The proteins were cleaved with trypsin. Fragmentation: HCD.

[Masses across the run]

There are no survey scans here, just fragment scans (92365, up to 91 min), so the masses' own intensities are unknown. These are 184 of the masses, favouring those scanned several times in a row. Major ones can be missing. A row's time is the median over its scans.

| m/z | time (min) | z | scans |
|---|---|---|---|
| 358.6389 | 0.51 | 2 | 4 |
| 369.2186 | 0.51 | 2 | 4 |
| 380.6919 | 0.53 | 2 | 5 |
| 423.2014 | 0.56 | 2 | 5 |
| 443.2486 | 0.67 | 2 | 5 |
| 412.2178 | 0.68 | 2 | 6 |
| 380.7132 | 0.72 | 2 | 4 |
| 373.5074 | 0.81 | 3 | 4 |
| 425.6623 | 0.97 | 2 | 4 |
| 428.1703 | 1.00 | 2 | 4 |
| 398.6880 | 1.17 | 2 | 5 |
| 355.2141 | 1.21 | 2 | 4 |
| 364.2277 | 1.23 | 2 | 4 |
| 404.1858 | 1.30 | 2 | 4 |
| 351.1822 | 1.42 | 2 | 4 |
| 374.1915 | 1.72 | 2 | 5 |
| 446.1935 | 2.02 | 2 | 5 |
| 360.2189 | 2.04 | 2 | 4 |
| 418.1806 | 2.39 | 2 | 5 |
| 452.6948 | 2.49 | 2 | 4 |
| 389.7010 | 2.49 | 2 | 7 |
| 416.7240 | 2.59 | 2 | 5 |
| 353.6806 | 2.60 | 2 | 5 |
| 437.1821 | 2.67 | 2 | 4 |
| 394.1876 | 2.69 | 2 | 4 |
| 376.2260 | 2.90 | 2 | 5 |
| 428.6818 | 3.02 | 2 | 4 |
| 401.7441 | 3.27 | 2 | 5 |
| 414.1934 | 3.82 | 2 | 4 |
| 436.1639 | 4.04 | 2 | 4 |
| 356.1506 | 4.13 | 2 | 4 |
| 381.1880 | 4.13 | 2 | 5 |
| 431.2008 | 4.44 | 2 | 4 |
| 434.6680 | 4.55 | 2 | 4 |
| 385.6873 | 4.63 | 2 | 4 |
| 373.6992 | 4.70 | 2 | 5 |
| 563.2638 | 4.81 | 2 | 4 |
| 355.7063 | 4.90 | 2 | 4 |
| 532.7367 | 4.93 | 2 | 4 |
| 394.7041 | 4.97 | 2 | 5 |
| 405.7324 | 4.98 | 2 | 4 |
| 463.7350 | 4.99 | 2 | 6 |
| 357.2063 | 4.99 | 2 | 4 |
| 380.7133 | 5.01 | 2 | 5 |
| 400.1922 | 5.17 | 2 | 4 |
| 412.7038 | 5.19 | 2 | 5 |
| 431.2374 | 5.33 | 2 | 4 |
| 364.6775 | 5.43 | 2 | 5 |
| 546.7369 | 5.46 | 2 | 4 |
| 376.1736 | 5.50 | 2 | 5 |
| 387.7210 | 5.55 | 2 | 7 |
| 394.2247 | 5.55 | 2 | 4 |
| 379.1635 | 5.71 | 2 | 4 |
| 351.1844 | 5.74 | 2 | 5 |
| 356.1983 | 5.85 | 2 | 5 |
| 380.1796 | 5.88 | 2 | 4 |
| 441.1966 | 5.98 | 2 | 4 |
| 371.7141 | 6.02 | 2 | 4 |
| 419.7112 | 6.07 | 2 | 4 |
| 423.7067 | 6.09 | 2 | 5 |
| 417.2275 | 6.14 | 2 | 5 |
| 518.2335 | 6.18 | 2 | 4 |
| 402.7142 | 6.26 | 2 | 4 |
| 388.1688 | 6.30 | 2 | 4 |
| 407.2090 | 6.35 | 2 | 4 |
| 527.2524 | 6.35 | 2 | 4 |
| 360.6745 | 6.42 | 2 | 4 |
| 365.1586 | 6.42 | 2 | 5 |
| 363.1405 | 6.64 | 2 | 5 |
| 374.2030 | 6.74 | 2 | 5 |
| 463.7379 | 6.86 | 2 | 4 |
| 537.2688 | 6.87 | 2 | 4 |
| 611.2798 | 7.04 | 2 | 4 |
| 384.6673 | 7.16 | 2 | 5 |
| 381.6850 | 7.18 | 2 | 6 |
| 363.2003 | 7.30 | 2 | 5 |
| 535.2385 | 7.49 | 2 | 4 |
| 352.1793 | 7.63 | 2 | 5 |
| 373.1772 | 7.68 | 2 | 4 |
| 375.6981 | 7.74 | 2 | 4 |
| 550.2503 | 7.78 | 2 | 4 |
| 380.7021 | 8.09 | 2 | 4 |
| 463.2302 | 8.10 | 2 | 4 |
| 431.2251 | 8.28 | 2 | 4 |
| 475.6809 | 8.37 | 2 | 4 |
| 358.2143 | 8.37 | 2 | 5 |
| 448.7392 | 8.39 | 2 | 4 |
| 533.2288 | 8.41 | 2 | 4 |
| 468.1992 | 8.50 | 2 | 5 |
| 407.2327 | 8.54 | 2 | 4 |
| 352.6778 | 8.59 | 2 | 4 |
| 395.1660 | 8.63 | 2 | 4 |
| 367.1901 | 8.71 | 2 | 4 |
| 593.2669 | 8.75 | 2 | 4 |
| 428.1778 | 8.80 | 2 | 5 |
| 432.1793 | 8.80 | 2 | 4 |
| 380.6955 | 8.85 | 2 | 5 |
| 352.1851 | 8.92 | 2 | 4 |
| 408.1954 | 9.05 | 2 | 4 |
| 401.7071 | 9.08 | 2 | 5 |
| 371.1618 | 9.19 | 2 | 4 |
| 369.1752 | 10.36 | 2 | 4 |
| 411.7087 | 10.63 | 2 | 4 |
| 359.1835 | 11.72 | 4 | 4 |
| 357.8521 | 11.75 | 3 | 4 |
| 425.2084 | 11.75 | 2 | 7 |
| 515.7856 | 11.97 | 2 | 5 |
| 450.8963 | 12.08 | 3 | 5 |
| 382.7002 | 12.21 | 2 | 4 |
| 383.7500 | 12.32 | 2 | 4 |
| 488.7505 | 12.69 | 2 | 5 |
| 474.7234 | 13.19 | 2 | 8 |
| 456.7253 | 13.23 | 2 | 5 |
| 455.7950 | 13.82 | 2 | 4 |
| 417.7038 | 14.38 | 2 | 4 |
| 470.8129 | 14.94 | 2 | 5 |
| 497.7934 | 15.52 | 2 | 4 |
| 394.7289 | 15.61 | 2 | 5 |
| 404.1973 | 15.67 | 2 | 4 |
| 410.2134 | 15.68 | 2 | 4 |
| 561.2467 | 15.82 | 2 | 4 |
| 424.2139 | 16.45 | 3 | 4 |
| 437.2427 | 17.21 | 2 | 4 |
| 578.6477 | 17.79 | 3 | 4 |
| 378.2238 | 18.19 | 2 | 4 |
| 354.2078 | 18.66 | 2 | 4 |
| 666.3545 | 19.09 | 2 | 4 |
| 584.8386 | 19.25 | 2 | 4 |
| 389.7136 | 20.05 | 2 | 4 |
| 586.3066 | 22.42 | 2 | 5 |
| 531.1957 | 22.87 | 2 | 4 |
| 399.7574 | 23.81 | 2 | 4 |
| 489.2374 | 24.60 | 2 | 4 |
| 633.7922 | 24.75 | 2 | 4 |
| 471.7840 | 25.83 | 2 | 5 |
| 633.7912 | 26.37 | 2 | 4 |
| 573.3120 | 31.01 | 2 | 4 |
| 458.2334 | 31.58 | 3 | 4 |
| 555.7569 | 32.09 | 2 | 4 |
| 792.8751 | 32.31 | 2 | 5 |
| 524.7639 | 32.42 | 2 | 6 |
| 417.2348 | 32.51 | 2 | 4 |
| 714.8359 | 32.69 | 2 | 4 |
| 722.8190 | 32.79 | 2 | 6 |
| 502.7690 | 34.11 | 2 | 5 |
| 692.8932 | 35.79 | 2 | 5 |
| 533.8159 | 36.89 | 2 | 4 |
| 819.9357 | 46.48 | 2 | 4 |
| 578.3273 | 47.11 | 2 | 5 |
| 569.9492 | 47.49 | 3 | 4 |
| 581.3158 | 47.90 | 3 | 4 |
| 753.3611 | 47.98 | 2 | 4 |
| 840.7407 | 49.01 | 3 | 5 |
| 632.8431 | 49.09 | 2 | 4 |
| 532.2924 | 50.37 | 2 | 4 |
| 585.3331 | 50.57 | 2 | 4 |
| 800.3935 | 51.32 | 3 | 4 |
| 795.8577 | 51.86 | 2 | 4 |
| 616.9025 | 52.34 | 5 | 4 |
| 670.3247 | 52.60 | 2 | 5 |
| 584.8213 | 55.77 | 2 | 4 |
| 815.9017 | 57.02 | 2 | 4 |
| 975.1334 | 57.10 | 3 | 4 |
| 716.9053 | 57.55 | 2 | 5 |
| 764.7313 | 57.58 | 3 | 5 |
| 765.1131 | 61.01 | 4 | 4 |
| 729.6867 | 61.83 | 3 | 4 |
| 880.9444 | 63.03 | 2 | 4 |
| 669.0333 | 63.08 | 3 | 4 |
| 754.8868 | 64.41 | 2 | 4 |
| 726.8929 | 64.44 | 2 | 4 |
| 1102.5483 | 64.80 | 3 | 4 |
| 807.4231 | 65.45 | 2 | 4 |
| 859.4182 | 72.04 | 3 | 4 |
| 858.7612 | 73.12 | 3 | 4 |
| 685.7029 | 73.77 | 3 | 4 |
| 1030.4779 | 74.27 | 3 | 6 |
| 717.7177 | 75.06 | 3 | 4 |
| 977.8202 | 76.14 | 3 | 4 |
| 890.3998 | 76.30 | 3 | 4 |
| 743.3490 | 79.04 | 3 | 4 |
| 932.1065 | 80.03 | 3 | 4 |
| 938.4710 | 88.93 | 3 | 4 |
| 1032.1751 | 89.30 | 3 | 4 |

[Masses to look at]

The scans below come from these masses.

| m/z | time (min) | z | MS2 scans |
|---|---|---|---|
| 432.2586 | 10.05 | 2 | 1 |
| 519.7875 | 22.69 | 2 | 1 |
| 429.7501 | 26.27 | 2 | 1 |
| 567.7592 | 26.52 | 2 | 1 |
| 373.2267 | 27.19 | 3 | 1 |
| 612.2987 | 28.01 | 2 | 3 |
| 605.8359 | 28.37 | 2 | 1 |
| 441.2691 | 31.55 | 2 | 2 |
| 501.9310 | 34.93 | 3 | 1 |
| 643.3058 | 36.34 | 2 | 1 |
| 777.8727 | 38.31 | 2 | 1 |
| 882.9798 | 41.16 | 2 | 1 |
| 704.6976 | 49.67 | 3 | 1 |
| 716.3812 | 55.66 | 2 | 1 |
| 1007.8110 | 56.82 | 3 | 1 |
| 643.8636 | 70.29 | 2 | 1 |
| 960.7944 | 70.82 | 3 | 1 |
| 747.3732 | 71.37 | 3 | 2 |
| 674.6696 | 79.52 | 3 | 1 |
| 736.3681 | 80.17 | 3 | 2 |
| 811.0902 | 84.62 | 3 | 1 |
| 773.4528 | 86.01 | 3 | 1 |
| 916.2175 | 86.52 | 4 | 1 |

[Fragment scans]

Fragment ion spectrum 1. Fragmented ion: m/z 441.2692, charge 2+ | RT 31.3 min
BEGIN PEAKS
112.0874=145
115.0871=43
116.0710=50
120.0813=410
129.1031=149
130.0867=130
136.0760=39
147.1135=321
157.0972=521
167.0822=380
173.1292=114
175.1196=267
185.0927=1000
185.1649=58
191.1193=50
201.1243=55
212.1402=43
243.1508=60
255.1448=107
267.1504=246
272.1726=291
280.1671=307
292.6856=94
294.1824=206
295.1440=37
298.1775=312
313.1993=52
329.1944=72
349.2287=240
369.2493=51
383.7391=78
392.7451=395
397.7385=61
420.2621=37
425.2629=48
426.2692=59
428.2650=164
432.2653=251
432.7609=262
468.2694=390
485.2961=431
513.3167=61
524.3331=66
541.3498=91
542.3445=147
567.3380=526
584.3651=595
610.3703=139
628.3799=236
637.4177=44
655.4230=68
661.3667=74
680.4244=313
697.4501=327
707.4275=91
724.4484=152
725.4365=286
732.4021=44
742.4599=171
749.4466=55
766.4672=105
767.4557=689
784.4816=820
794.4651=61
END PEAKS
Rank 1: RTAALPPR [0.55]; PSVAVRPR [0.10]
The fragments do not clearly separate these candidates.
Peak identities (first sequence):
* 272.17 = y2
* 725.44 = y7
* 175.12 = y1
* 432.76 = precursor-NH3++
* 432.27 = precursor-H2O++
* 112.09 = imm. R-NH3
* 610.37 = b6
* 255.14 = y2-NH3
* 707.43 = b7
* 329.19 = b3
* 513.32 = b5

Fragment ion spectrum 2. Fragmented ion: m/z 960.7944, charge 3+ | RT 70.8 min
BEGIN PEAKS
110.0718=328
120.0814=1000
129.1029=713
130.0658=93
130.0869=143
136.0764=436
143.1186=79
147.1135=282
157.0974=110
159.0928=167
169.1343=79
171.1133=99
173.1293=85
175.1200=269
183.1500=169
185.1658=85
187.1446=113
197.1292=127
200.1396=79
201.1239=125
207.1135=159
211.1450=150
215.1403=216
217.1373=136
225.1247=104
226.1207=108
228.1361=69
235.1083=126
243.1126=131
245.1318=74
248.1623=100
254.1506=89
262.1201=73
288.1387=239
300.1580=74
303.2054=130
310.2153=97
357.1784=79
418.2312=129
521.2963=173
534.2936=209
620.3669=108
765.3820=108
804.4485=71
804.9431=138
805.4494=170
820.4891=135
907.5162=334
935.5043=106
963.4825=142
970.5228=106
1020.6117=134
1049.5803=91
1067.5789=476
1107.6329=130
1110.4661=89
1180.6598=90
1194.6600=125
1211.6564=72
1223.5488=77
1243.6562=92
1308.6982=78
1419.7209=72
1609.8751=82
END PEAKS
Rank 1: FSGSDEEKTEIDSFNSSLSSLVSSVTK [0.99]
Peak identities:
* 120.08 = imm. F
* 129.10 = y1-H2O
* 907.52 = y9
* 147.11 = y1
* 521.30 = y5
* 207.11 = a2
* 130.09 = y1-NH3
* 820.49 = y8
* 1020.61 = y10
* 1107.63 = y11
* 235.11 = b2
* 1194.66 = y12
* 620.37 = y6
* 248.16 = y2
* 1110.47 = b10
* 1308.70 = y13
* 1223.55 = b11

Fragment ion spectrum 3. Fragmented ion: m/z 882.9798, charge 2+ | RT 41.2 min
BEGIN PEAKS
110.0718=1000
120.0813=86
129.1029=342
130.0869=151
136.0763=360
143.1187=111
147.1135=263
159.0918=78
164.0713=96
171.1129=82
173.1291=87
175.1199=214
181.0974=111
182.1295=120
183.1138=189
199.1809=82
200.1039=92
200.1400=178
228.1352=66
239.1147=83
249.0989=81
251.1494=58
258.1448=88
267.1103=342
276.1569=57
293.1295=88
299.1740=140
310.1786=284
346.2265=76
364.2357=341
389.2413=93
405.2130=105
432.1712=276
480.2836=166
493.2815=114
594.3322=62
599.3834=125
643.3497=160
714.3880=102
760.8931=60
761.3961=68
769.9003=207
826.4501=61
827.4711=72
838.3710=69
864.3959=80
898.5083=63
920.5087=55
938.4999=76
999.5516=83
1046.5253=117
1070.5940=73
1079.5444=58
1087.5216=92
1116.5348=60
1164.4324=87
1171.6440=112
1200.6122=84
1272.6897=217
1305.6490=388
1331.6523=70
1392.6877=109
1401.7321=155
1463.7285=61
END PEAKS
Rank 1: LIHETTATALAYGIYK [0.99]
Peak identities:
* 110.07 = imm. H
* 136.08 = imm. Y
* 267.11 = internal HE
* 129.10 = y1-H2O
* 364.24 = b3
* 310.18 = y2
* 147.11 = y1
* 1272.69 = y12
* 769.90 = y14++
* 480.28 = y4
* 643.35 = y5
* 1401.73 = y13
* 130.09 = y1-NH3
* 493.28 = b4
* 1171.64 = y11
* 143.12 = internal GI-CO
* 405.21 = internal LAYG
* 714.39 = y6
* 999.55 = y9
* 239.11 = internal HE-CO
* 199.18 = a2
* 171.11 = internal GI
* 249.10 = internal HE-H2O
* 938.50 = b9
* 346.23 = b3-H2O
* 1070.59 = y10
* 827.47 = y7
* 761.40 = y14-H2O++ isotope
* 898.51 = y8
* 594.33 = b5
* 826.45 = y15++
* 760.89 = y14-H2O++
* 251.15 = internal IH

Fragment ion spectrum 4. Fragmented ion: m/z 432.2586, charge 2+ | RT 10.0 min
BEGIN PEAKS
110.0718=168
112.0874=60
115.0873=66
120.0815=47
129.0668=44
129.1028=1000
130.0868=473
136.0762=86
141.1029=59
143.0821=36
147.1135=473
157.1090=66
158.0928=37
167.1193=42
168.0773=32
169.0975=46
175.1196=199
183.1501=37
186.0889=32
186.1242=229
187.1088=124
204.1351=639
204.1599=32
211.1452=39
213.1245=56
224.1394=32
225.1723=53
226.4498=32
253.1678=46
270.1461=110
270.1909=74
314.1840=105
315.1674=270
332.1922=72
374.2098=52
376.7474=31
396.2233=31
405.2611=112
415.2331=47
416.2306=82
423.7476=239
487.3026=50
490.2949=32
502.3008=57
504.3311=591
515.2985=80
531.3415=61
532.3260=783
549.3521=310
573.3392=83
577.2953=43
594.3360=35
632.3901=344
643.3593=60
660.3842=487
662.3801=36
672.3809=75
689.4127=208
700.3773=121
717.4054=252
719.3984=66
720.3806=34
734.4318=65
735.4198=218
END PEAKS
Rank 1: RLYVQGK [0.50]; RIYVQGK [0.50]
Leucine and isoleucine cannot be told apart here.
Peak identities (first sequence):
* 129.10 = y1-H2O
* 532.33 = b4
* 204.14 = y2
* 504.33 = a4
* 660.38 = b5
* 130.09 = y1-NH3
* 147.11 = y1
* 632.39 = a5
* 315.17 = y3-NH3
* 717.41 = b6
* 423.75 = precursor-NH3++
* 186.12 = y2-H2O
* 689.41 = a6
* 187.11 = y2-NH3
* 700.38 = b6-NH3
* 405.26 = a3
* 314.18 = y3-H2O
* 136.08 = imm. Y
* 416.23 = b3-NH3
* 515.30 = b4-NH3
* 270.19 = b2
* 332.19 = y3
* 643.36 = b5-NH3
* 112.09 = imm. R-NH3
* 253.17 = b2-NH3
* 577.30 = y5-NH3
* 158.09 = internal QG-CO
* 186.09 = internal QG

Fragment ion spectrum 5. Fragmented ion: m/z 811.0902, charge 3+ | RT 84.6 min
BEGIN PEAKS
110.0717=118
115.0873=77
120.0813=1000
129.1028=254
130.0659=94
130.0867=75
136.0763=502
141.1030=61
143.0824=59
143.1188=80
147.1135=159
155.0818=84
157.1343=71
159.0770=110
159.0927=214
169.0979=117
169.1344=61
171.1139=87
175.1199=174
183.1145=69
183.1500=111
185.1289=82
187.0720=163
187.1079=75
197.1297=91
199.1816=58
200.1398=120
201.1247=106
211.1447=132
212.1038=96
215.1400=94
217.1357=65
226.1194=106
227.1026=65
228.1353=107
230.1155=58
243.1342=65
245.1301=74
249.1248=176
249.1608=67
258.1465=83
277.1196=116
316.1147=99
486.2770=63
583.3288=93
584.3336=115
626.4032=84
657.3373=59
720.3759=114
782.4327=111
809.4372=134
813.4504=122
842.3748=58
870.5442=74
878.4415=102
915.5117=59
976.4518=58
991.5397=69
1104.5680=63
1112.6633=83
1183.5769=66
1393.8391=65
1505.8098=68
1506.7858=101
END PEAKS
Rank 1: unidentified

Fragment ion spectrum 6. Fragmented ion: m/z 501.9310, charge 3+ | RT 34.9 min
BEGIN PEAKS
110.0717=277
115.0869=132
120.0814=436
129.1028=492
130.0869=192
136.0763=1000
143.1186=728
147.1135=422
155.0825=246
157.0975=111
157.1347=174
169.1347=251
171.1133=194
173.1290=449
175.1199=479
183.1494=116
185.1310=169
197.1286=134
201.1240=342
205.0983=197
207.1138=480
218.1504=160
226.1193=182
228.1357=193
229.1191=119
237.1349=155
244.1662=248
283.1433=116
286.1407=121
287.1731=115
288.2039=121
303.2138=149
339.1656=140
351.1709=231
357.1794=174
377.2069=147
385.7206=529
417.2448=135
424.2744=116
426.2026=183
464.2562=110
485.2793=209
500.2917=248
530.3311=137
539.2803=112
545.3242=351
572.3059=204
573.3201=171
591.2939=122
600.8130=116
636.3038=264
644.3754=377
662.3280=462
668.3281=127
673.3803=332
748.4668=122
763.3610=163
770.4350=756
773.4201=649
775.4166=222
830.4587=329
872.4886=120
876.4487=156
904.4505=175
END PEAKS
Rank 1: FGVPVQLSEEDKR [0.80]
Peak identities:
* 175.12 = y1
* 120.08 = imm. F
* 500.29 = b5
* 205.10 = b2
* 763.36 = y6
* 876.45 = y7
* 303.21 = y2
* 600.81 = y10++

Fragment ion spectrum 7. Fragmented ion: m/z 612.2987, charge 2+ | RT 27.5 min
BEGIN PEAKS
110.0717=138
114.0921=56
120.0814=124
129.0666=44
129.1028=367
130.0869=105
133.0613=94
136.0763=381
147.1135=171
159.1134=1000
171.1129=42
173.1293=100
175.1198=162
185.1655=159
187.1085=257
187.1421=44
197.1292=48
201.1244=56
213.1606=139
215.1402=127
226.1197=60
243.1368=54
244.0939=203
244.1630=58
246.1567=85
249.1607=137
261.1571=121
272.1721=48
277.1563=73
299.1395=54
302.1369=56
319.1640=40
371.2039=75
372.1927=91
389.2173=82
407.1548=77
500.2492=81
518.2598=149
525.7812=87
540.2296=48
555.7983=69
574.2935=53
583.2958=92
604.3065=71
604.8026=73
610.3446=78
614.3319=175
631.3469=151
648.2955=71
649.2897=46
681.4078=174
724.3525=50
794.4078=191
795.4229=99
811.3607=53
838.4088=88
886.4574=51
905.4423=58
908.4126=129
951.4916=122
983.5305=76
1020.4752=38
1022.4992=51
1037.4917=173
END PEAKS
Rank 1: SVDQYLEQNK [0.99]
Peak identities:
* 159.11 = a2
* 136.08 = imm. Y
* 129.10 = y1-H2O
* 187.11 = b2
* 244.09 = internal DQ
* 794.41 = y6
* 1037.49 = y8
* 147.11 = y1
* 631.35 = y5
* 518.26 = y4
* 249.16 = internal YL-CO
* 215.14 = internal LE-CO
* 261.16 = y2
* 130.09 = y1-NH3
* 372.19 = y3-NH3
* 389.22 = y3
* 500.25 = y4-H2O
* 407.15 = internal DQY
* 371.20 = y3-H2O
* 277.16 = internal YL
* 905.44 = y7-NH3
* 302.14 = b3
* 243.14 = internal LE
* 1020.48 = y8-NH3

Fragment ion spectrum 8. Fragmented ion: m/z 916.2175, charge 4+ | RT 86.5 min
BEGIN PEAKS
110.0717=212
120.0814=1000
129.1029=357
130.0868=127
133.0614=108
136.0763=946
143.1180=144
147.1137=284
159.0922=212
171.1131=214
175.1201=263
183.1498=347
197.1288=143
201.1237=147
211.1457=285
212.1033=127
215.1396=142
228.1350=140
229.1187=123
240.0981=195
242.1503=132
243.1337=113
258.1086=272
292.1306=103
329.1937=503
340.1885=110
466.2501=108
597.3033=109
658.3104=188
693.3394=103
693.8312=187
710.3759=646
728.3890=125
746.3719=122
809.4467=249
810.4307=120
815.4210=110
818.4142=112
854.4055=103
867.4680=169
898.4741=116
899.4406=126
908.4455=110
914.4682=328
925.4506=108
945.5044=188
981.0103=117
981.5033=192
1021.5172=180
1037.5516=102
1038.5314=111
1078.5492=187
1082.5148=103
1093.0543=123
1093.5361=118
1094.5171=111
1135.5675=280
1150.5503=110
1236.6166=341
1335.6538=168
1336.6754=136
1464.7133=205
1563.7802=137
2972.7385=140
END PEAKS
Rank 1: EQFPILSYGDFYQLAGVVAVEVTGGPDVPFHPGR [0.99]
Peak identities:
* 120.08 = imm. F
* 136.08 = imm. Y
* 710.38 = y6
* 329.19 = y3
* 183.15 = internal PI-CO
* 1236.62 = y12
* 211.15 = internal PI
* 1135.57 = y11
* 258.11 = b2
* 175.12 = y1
* 809.45 = y7
* 171.11 = internal VA
* 110.07 = imm. H
* 1464.71 = y14
* 240.10 = b2-H2O
* 981.50 = y20++ isotope
* 945.50 = y19++
* 1078.55 = y10
* 1021.52 = y9
* 867.47 = y17++
* 1335.65 = y13
* 201.12 = internal LS
* 143.12 = internal VA-CO
* 197.13 = internal VP
* 228.14 = internal AGV
* 1563.78 = y15
* 242.15 = internal QL
* 212.10 = internal GGP
* 728.39 = b6
* 1093.05 = y22-NH3++
* 229.12 = internal VE
* 981.01 = y20++
* 1150.55 = b10
* 815.42 = b7
* 597.30 = b5-H2O
* 466.25 = y4
* 693.34 = y6-NH3
* 292.13 = internal YQ
* 1037.55 = y21++

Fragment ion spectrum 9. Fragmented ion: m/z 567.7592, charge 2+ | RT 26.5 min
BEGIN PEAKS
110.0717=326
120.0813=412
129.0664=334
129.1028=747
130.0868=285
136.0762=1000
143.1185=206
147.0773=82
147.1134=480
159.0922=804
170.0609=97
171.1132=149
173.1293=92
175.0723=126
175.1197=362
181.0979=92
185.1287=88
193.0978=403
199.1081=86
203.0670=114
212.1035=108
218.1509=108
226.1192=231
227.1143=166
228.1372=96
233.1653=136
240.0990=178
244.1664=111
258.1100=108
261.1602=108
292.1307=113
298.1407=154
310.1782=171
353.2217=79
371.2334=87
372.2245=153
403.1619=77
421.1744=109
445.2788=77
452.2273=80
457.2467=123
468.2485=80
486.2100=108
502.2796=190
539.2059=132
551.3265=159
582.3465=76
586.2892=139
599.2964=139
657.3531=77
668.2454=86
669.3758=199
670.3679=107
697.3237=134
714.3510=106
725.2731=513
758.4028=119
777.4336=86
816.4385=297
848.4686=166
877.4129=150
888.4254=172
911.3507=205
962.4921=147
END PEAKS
Rank 1: EQYQEFYK [0.99]
Peak identities:
* 136.08 = imm. Y
* 129.10 = y1-H2O
* 147.11 = y1
* 120.08 = imm. F
* 130.09 = y1-NH3
* 240.10 = b2-H2O
* 310.18 = y2
* 877.41 = y6
* 586.29 = y4
* 697.32 = y5-NH3
* 457.25 = y3
* 421.17 = b3
* 258.11 = b2
* 714.35 = y5
* 403.16 = b3-H2O

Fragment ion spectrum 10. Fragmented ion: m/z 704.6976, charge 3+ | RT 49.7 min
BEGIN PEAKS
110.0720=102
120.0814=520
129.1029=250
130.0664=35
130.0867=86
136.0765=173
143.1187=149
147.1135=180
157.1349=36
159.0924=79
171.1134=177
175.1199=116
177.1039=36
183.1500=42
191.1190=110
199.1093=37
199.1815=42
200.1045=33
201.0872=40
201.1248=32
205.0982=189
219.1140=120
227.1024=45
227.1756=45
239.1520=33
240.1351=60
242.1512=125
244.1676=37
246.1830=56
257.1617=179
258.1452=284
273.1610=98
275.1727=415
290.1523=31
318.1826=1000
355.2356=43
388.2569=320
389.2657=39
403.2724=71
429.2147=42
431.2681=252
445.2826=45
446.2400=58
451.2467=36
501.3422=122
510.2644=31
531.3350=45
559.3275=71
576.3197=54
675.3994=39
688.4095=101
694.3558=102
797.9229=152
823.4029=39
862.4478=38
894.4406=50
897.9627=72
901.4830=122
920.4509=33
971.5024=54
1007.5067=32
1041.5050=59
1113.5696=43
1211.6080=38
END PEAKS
Rank 1: VAFAEPLRDPDPEVMAQVK [0.99]
Peak identities:
* 318.18 = b3
* 120.08 = imm. F
* 129.10 = y1-H2O
* 147.11 = y1
* 171.11 = b2
* 797.92 = y14++
* 143.12 = a2
* 901.48 = y8
* 694.36 = internal PLRDPD
* 130.09 = y1-NH3
* 897.96 = y16++
* 246.18 = y2
* 971.50 = y17++
* 576.32 = y5
* 445.28 = y4
* 1113.57 = y10
* 675.40 = y6
* 862.45 = y15++
* 1211.61 = b11
* 451.25 = y8++
* 290.15 = internal AFA

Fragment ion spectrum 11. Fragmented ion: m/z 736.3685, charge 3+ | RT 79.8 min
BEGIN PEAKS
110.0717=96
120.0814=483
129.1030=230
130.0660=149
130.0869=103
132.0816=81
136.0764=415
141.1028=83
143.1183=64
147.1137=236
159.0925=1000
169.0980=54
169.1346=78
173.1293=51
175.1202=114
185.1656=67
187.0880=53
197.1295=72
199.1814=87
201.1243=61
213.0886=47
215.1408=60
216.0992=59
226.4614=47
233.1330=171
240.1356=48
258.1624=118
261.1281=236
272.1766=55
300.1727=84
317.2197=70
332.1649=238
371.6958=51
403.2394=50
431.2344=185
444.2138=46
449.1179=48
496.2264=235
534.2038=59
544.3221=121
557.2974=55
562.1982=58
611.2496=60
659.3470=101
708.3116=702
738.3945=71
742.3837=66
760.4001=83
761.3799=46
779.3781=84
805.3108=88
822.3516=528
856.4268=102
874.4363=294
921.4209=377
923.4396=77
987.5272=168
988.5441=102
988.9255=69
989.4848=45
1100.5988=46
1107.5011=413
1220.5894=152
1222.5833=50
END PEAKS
Rank 1: none found

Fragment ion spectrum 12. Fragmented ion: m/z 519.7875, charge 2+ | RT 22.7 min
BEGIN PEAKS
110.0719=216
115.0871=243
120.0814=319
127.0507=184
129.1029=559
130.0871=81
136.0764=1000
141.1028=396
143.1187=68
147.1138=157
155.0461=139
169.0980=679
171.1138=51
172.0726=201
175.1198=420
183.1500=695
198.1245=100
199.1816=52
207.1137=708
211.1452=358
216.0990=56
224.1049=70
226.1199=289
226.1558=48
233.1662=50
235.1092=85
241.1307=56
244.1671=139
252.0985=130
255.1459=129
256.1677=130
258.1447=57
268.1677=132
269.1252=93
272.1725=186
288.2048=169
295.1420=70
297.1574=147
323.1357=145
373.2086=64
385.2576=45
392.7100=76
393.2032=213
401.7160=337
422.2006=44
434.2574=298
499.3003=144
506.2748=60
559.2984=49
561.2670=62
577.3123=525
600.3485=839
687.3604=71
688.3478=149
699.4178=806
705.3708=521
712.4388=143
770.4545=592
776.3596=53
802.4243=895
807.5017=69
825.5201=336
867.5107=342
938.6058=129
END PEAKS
Rank 1: GNPAVTNLPR [0.99]
Peak identities:
* 600.35 = y5
* 699.42 = y6
* 770.45 = y7
* 175.12 = y1
* 867.51 = y8
* 434.26 = y8++
* 172.07 = b2
* 272.17 = y2
* 323.14 = b4-NH3
* 499.30 = y4
* 155.05 = b2-NH3
* 268.17 = internal PAV
* 252.10 = b3-NH3
* 255.15 = y2-NH3
* 269.13 = b3
* 241.13 = a3
* 385.26 = y3
* 422.20 = b5-NH3

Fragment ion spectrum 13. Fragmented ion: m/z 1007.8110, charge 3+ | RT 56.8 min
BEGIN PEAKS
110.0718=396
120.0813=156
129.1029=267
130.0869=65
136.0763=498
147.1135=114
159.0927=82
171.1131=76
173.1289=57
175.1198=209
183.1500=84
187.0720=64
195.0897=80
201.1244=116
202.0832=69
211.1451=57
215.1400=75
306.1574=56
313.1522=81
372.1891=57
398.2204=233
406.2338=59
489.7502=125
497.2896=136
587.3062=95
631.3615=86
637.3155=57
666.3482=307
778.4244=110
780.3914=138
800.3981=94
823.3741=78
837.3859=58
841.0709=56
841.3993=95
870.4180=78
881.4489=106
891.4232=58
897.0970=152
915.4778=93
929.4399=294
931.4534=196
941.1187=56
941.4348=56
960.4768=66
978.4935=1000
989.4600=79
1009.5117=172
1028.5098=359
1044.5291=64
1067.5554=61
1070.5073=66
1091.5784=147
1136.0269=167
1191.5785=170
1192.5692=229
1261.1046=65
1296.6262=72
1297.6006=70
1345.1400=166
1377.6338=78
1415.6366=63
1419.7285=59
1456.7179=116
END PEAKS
Rank 1: ISMPAHLMYDGRDDNLFEHFSAVAQR isolated at M+1 [0.99]
Peak identities:
* 136.08 = imm. Y
* 110.07 = imm. H
* 1192.57 = y20++
* 175.12 = y1
* 931.45 = y16++
* 1191.58 = y10
* 1136.03 = y19++
* 1345.14 = y23++
* 120.08 = imm. F
* 897.10 = y23+++
* 201.12 = b2
* 778.42 = y7
* 881.45 = b8
* 587.31 = y10-H2O++
* 915.48 = y8
* 631.36 = y6
* 1296.63 = y22++
* 1070.51 = y18++
* 1261.10 = y21++
* 1044.53 = y9
* 637.32 = b6
* 173.13 = a2
* 306.16 = internal PAH

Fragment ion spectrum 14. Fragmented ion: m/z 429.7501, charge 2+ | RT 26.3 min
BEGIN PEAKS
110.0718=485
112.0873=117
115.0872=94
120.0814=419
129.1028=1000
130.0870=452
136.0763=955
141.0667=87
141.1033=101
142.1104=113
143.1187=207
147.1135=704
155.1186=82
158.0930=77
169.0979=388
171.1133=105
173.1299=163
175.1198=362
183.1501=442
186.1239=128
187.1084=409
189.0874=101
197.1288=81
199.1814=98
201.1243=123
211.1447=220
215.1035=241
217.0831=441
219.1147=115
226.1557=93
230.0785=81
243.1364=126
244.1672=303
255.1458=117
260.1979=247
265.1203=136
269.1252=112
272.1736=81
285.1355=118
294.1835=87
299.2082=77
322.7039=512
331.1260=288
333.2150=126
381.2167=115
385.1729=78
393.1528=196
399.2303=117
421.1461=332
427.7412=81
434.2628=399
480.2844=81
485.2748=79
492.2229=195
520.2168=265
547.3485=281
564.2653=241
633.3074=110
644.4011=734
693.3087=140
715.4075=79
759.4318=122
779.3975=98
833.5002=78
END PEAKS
Rank 1: VDPLTSVK [0.99]
Peak identities:
* 129.10 = y1-H2O
* 644.40 = y6
* 147.11 = y1
* 322.70 = y6++
* 130.09 = y1-NH3
* 187.11 = a2
* 434.26 = y4
* 547.35 = y5
* 215.10 = b2
* 333.22 = y3
* 759.43 = y7

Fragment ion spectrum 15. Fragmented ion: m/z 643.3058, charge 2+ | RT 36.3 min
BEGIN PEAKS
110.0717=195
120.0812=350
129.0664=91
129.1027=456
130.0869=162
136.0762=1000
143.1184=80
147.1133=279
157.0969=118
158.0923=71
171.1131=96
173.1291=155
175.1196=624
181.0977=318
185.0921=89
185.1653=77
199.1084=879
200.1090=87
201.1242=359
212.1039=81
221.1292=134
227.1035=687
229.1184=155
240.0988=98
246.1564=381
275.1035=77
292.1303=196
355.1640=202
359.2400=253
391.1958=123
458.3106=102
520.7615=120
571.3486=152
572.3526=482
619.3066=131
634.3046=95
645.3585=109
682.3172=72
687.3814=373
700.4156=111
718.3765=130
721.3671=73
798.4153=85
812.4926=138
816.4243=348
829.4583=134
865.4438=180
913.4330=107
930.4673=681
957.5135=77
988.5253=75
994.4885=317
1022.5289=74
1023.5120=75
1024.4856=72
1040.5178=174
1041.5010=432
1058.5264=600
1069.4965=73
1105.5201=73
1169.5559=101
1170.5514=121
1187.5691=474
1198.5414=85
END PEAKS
Rank 1: YQEFVIDSER [0.95]
Peak identities:
* 136.08 = imm. Y
* 175.12 = y1
* 120.08 = imm. F
* 994.49 = y8
* 292.13 = b2
* 865.44 = y7
* 619.31 = y5
* 718.38 = y6
* 391.20 = y3
* 634.30 = precursor-H2O++
* 275.10 = b2-NH3
* 1105.52 = y9-NH3
* 158.09 = y1-NH3

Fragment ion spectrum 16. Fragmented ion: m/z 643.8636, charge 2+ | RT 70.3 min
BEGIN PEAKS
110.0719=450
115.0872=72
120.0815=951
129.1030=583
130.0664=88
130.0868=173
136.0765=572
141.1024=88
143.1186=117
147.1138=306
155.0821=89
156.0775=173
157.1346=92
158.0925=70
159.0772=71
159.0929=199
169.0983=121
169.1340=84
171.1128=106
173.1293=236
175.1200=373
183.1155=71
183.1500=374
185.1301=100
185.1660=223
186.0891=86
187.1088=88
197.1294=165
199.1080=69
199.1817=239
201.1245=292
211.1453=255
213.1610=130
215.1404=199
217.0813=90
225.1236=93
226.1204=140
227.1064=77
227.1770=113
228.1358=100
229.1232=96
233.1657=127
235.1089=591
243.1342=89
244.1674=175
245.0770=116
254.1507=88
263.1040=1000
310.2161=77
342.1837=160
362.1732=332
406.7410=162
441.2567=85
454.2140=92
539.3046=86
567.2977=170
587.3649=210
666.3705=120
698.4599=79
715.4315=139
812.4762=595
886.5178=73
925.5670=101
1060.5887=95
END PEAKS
Rank 1: DFVLPGAPMLVK [0.90]
Peak identities:
* 263.10 = b2
* 120.08 = imm. F
* 812.48 = y8
* 235.11 = a2
* 129.10 = y1-H2O
* 362.17 = b3
* 147.11 = y1
* 587.36 = y5
* 130.09 = y1-NH3
* 567.30 = internal PGAPML
* 406.74 = y8++
* 226.12 = internal PGA
* 925.57 = y9
* 454.21 = internal PGAPM
* 441.26 = internal PMLV
* 310.22 = internal VLP

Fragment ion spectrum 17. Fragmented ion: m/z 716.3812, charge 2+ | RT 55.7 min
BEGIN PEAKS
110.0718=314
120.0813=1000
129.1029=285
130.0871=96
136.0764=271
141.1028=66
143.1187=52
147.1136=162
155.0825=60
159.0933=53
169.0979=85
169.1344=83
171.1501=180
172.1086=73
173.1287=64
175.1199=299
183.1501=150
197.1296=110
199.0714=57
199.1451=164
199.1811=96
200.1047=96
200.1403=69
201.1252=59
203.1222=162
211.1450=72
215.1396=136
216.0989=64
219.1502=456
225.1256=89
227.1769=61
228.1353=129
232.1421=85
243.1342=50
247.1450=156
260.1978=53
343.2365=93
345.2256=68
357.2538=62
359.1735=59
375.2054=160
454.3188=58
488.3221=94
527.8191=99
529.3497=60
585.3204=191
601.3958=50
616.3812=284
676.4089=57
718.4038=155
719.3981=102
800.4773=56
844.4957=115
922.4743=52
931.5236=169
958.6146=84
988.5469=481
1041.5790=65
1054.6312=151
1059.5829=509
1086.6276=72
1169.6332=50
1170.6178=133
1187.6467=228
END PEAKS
Rank 1: MVDPALEGLYPVK [0.90]
Peak identities:
* 129.10 = y1-H2O
* 136.08 = imm. Y
* 203.12 = a2
* 147.11 = y1
* 130.09 = y1-NH3
* 343.24 = y3
* 1086.63 = y10
* 676.41 = y6

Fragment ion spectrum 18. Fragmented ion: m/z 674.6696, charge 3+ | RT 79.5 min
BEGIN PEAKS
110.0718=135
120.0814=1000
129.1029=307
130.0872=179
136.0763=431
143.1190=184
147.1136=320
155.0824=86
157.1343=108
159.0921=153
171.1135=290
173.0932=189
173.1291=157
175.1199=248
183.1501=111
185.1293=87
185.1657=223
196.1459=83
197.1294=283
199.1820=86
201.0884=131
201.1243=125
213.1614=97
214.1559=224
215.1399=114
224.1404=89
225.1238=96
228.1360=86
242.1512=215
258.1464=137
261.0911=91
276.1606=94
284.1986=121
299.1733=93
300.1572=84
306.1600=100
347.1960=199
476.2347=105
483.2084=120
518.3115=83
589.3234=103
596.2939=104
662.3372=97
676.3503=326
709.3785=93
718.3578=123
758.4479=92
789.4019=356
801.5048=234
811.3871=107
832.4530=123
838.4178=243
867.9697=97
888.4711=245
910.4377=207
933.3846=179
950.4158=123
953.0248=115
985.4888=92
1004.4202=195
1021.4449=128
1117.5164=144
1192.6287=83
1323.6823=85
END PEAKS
Rank 1: QLEEAEIDAIVAEIEAEK with a sodium ion in place of a proton (+21.982 Da) (unlocalised) [0.90]
Peak identities:
* 789.40 = y7
* 147.11 = y1
* 129.10 = y1-H2O
* 888.47 = y8
* 214.16 = a2
* 242.15 = b2
* 347.20 = y3
* 1004.42 = b9-NH3
* 933.38 = b8-NH3
* 130.09 = y1-NH3
* 1117.52 = b10-NH3
* 258.15 = y2-H2O
* 1021.44 = b9
* 718.36 = y6
* 950.42 = b8
* 284.20 = internal AIV
* 483.21 = b4-NH3
* 476.23 = y4
* 596.29 = y11-H2O++
* 589.32 = y5
* 225.12 = b2-NH3
* 276.16 = y2
* 224.14 = b2-H2O
* 300.16 = internal VAE

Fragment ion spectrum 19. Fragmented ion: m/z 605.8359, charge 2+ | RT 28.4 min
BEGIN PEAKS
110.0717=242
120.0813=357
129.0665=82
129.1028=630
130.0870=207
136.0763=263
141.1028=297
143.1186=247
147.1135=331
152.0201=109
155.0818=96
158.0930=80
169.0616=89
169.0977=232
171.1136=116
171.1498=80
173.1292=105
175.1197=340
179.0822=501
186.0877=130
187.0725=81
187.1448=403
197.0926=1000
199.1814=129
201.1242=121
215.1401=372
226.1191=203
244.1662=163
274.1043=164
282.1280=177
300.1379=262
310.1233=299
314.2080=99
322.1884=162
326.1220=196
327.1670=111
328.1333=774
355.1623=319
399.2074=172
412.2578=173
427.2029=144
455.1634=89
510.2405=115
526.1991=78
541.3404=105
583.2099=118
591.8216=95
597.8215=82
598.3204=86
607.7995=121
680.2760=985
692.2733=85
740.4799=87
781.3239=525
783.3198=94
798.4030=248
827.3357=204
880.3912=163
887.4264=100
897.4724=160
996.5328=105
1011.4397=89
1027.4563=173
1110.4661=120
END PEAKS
Rank 1: TLVVGAEEPAPK [0.99]
Peak identities:
* 129.10 = y1-H2O
* 187.14 = a2
* 215.14 = b2
* 147.11 = y1
* 798.40 = y8
* 130.09 = y1-NH3
* 412.26 = y4
* 244.17 = y2
* 897.47 = y9
* 541.34 = b6
* 996.53 = y10
* 314.21 = b3

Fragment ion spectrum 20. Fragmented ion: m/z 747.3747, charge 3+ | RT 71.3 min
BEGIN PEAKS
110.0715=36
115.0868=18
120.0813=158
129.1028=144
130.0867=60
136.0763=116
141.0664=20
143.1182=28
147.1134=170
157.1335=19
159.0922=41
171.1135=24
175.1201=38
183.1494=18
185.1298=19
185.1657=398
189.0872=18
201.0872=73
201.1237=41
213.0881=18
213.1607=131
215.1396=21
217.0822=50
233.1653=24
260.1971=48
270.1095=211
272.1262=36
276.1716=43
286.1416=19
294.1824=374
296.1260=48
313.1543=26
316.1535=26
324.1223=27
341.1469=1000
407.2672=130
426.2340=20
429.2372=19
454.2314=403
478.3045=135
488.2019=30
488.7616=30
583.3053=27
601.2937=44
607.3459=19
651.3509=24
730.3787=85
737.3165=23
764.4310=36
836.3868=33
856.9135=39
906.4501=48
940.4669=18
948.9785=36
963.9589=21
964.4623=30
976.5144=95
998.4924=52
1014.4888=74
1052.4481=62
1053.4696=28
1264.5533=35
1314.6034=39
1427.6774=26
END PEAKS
Rank 1: not identified

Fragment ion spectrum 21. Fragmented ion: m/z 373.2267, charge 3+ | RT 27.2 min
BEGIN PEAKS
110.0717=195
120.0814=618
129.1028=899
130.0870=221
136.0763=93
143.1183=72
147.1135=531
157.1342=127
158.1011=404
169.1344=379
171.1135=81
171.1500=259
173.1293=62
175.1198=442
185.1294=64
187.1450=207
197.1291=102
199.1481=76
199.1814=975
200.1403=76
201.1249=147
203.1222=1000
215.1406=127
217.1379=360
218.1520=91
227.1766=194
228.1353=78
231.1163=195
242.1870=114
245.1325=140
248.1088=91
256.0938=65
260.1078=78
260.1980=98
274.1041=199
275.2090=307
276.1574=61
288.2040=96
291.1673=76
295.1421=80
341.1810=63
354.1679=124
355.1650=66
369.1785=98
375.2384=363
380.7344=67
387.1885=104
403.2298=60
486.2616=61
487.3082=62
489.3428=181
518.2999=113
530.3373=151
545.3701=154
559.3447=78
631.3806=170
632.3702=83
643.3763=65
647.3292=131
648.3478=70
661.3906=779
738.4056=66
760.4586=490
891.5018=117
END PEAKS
Rank 1: IIMVGDTLKK [0.99]
Peak identities:
* 199.18 = a2
* 129.10 = y1-H2O
* 661.39 = y6
* 147.11 = y1
* 760.46 = y7
* 275.21 = y2
* 130.09 = y1-NH3
* 274.10 = internal GDT
* 227.18 = b2
* 489.34 = y4
* 891.50 = y8
* 387.19 = internal GDTL
* 380.73 = y7++
* 256.09 = internal GDT-H2O
* 643.38 = y6-H2O

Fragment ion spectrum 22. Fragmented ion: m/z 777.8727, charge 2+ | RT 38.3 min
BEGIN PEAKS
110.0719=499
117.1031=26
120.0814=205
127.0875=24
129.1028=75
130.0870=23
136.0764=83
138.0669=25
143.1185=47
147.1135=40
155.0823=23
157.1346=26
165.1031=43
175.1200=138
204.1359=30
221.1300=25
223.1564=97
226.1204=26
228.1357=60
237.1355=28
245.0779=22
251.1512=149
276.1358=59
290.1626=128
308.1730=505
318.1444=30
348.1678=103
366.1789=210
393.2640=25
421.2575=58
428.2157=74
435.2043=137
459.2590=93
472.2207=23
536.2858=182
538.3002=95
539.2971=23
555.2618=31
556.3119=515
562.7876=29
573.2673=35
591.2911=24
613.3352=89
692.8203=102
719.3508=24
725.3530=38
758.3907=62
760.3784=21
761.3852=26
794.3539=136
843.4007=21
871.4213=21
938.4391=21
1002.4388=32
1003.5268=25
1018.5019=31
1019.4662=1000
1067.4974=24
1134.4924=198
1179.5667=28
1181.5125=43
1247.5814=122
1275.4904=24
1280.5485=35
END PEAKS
Rank 1: AVHLDPQPFDMER [0.99]
Peak identities:
* 1019.47 = y8
* 308.17 = b3
* 110.07 = imm. H
* 366.18 = internal HLD
* 120.08 = imm. F
* 1134.49 = y9
* 536.29 = b5
* 251.15 = internal HL
* 175.12 = y1
* 435.20 = y3
* 794.35 = y6
* 290.16 = b3-H2O
* 1247.58 = y10
* 692.82 = y11++
* 223.16 = internal HL-CO
* 421.26 = b4
* 143.12 = a2
* 1002.44 = y8-NH3
* 237.14 = internal VH
* 226.12 = internal PQ
* 393.26 = a4

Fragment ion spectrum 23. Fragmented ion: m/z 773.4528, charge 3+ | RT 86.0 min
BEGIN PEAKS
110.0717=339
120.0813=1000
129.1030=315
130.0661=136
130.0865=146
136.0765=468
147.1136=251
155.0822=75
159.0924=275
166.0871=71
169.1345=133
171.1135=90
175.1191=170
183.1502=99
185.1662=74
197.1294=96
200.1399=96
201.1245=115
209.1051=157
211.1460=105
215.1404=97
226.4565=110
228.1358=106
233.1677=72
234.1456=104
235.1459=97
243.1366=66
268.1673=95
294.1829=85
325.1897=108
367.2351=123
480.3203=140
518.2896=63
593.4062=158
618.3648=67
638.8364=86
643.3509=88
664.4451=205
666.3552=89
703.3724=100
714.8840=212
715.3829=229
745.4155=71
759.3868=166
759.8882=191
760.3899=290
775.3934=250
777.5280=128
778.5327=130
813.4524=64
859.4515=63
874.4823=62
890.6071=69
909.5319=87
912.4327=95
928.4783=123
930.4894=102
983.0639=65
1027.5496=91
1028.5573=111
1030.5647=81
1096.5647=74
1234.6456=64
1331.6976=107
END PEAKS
Rank 1: IPLGVILAIPPFNYPVN[Ammonia-loss]LAVSK [0.20]; IPLGVILAIPPFN[Ammonia-loss]YPVNLAVSK [0.15]
Same sequence; the site is what is uncertain.
Peak identities (first sequence):
* 120.08 = imm. F
* 136.08 = imm. Y
* 129.10 = y1-H2O
* 147.11 = y1
* 715.38 = y13++ isotope
* 714.88 = y13++
* 593.41 = b6
* 130.09 = y1-NH3
* 480.32 = b5
* 777.53 = b8
* 367.24 = internal PLGV
* 1331.70 = y12
* 211.15 = b2
* 234.15 = y2
* 183.15 = a2
* 268.17 = internal PLG
* 666.36 = y12++
* 890.61 = b9
* 1234.65 = y11

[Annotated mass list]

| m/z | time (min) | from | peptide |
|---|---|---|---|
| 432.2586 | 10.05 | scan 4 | RLYVQGK (I or L uncertain) |
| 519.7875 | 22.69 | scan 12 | GNPAVTNLPR |
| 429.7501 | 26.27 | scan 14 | VDPLTSVK |
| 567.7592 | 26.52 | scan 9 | EQYQEFYK |
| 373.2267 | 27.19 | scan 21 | IIMVGDTLKK |
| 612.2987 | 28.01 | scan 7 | SVDQYLEQNK |
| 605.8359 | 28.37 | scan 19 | TLVVGAEEPAPK |
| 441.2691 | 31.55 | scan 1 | RTAALPPR (uncertain) |
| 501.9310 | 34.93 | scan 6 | FGVPVQLSEEDKR (uncertain) |
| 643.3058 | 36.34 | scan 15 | YQEFVIDSER |
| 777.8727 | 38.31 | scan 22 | AVHLDPQPFDMER |
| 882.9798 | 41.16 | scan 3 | LIHETTATALAYGIYK |
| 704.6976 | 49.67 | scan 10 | VAFAEPLRDPDPEVMAQVK |
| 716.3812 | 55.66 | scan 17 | MVDPALEGLYPVK |
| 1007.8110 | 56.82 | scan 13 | ISMPAHLMYDGRDDNLFEHFSAVAQR isolated at M+1 |
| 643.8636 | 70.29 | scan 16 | DFVLPGAPMLVK |
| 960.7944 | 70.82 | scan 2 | FSGSDEEKTEIDSFNSSLSSLVSSVTK |
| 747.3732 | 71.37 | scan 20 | unknown |
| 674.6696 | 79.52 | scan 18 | QLEEAEIDAIVAEIEAEK + a sodium ion in place of a proton (+21.982 Da) (site open) |
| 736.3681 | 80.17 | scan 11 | unknown |
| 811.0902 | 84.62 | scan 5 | unknown |
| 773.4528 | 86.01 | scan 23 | IPLGVILAIPPFNYPVN[Ammonia-loss]LAVSK (only a guess) |
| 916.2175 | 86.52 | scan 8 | EQFPILSYGDFYQLAGVVAVEVTGGPDVPFHPGR |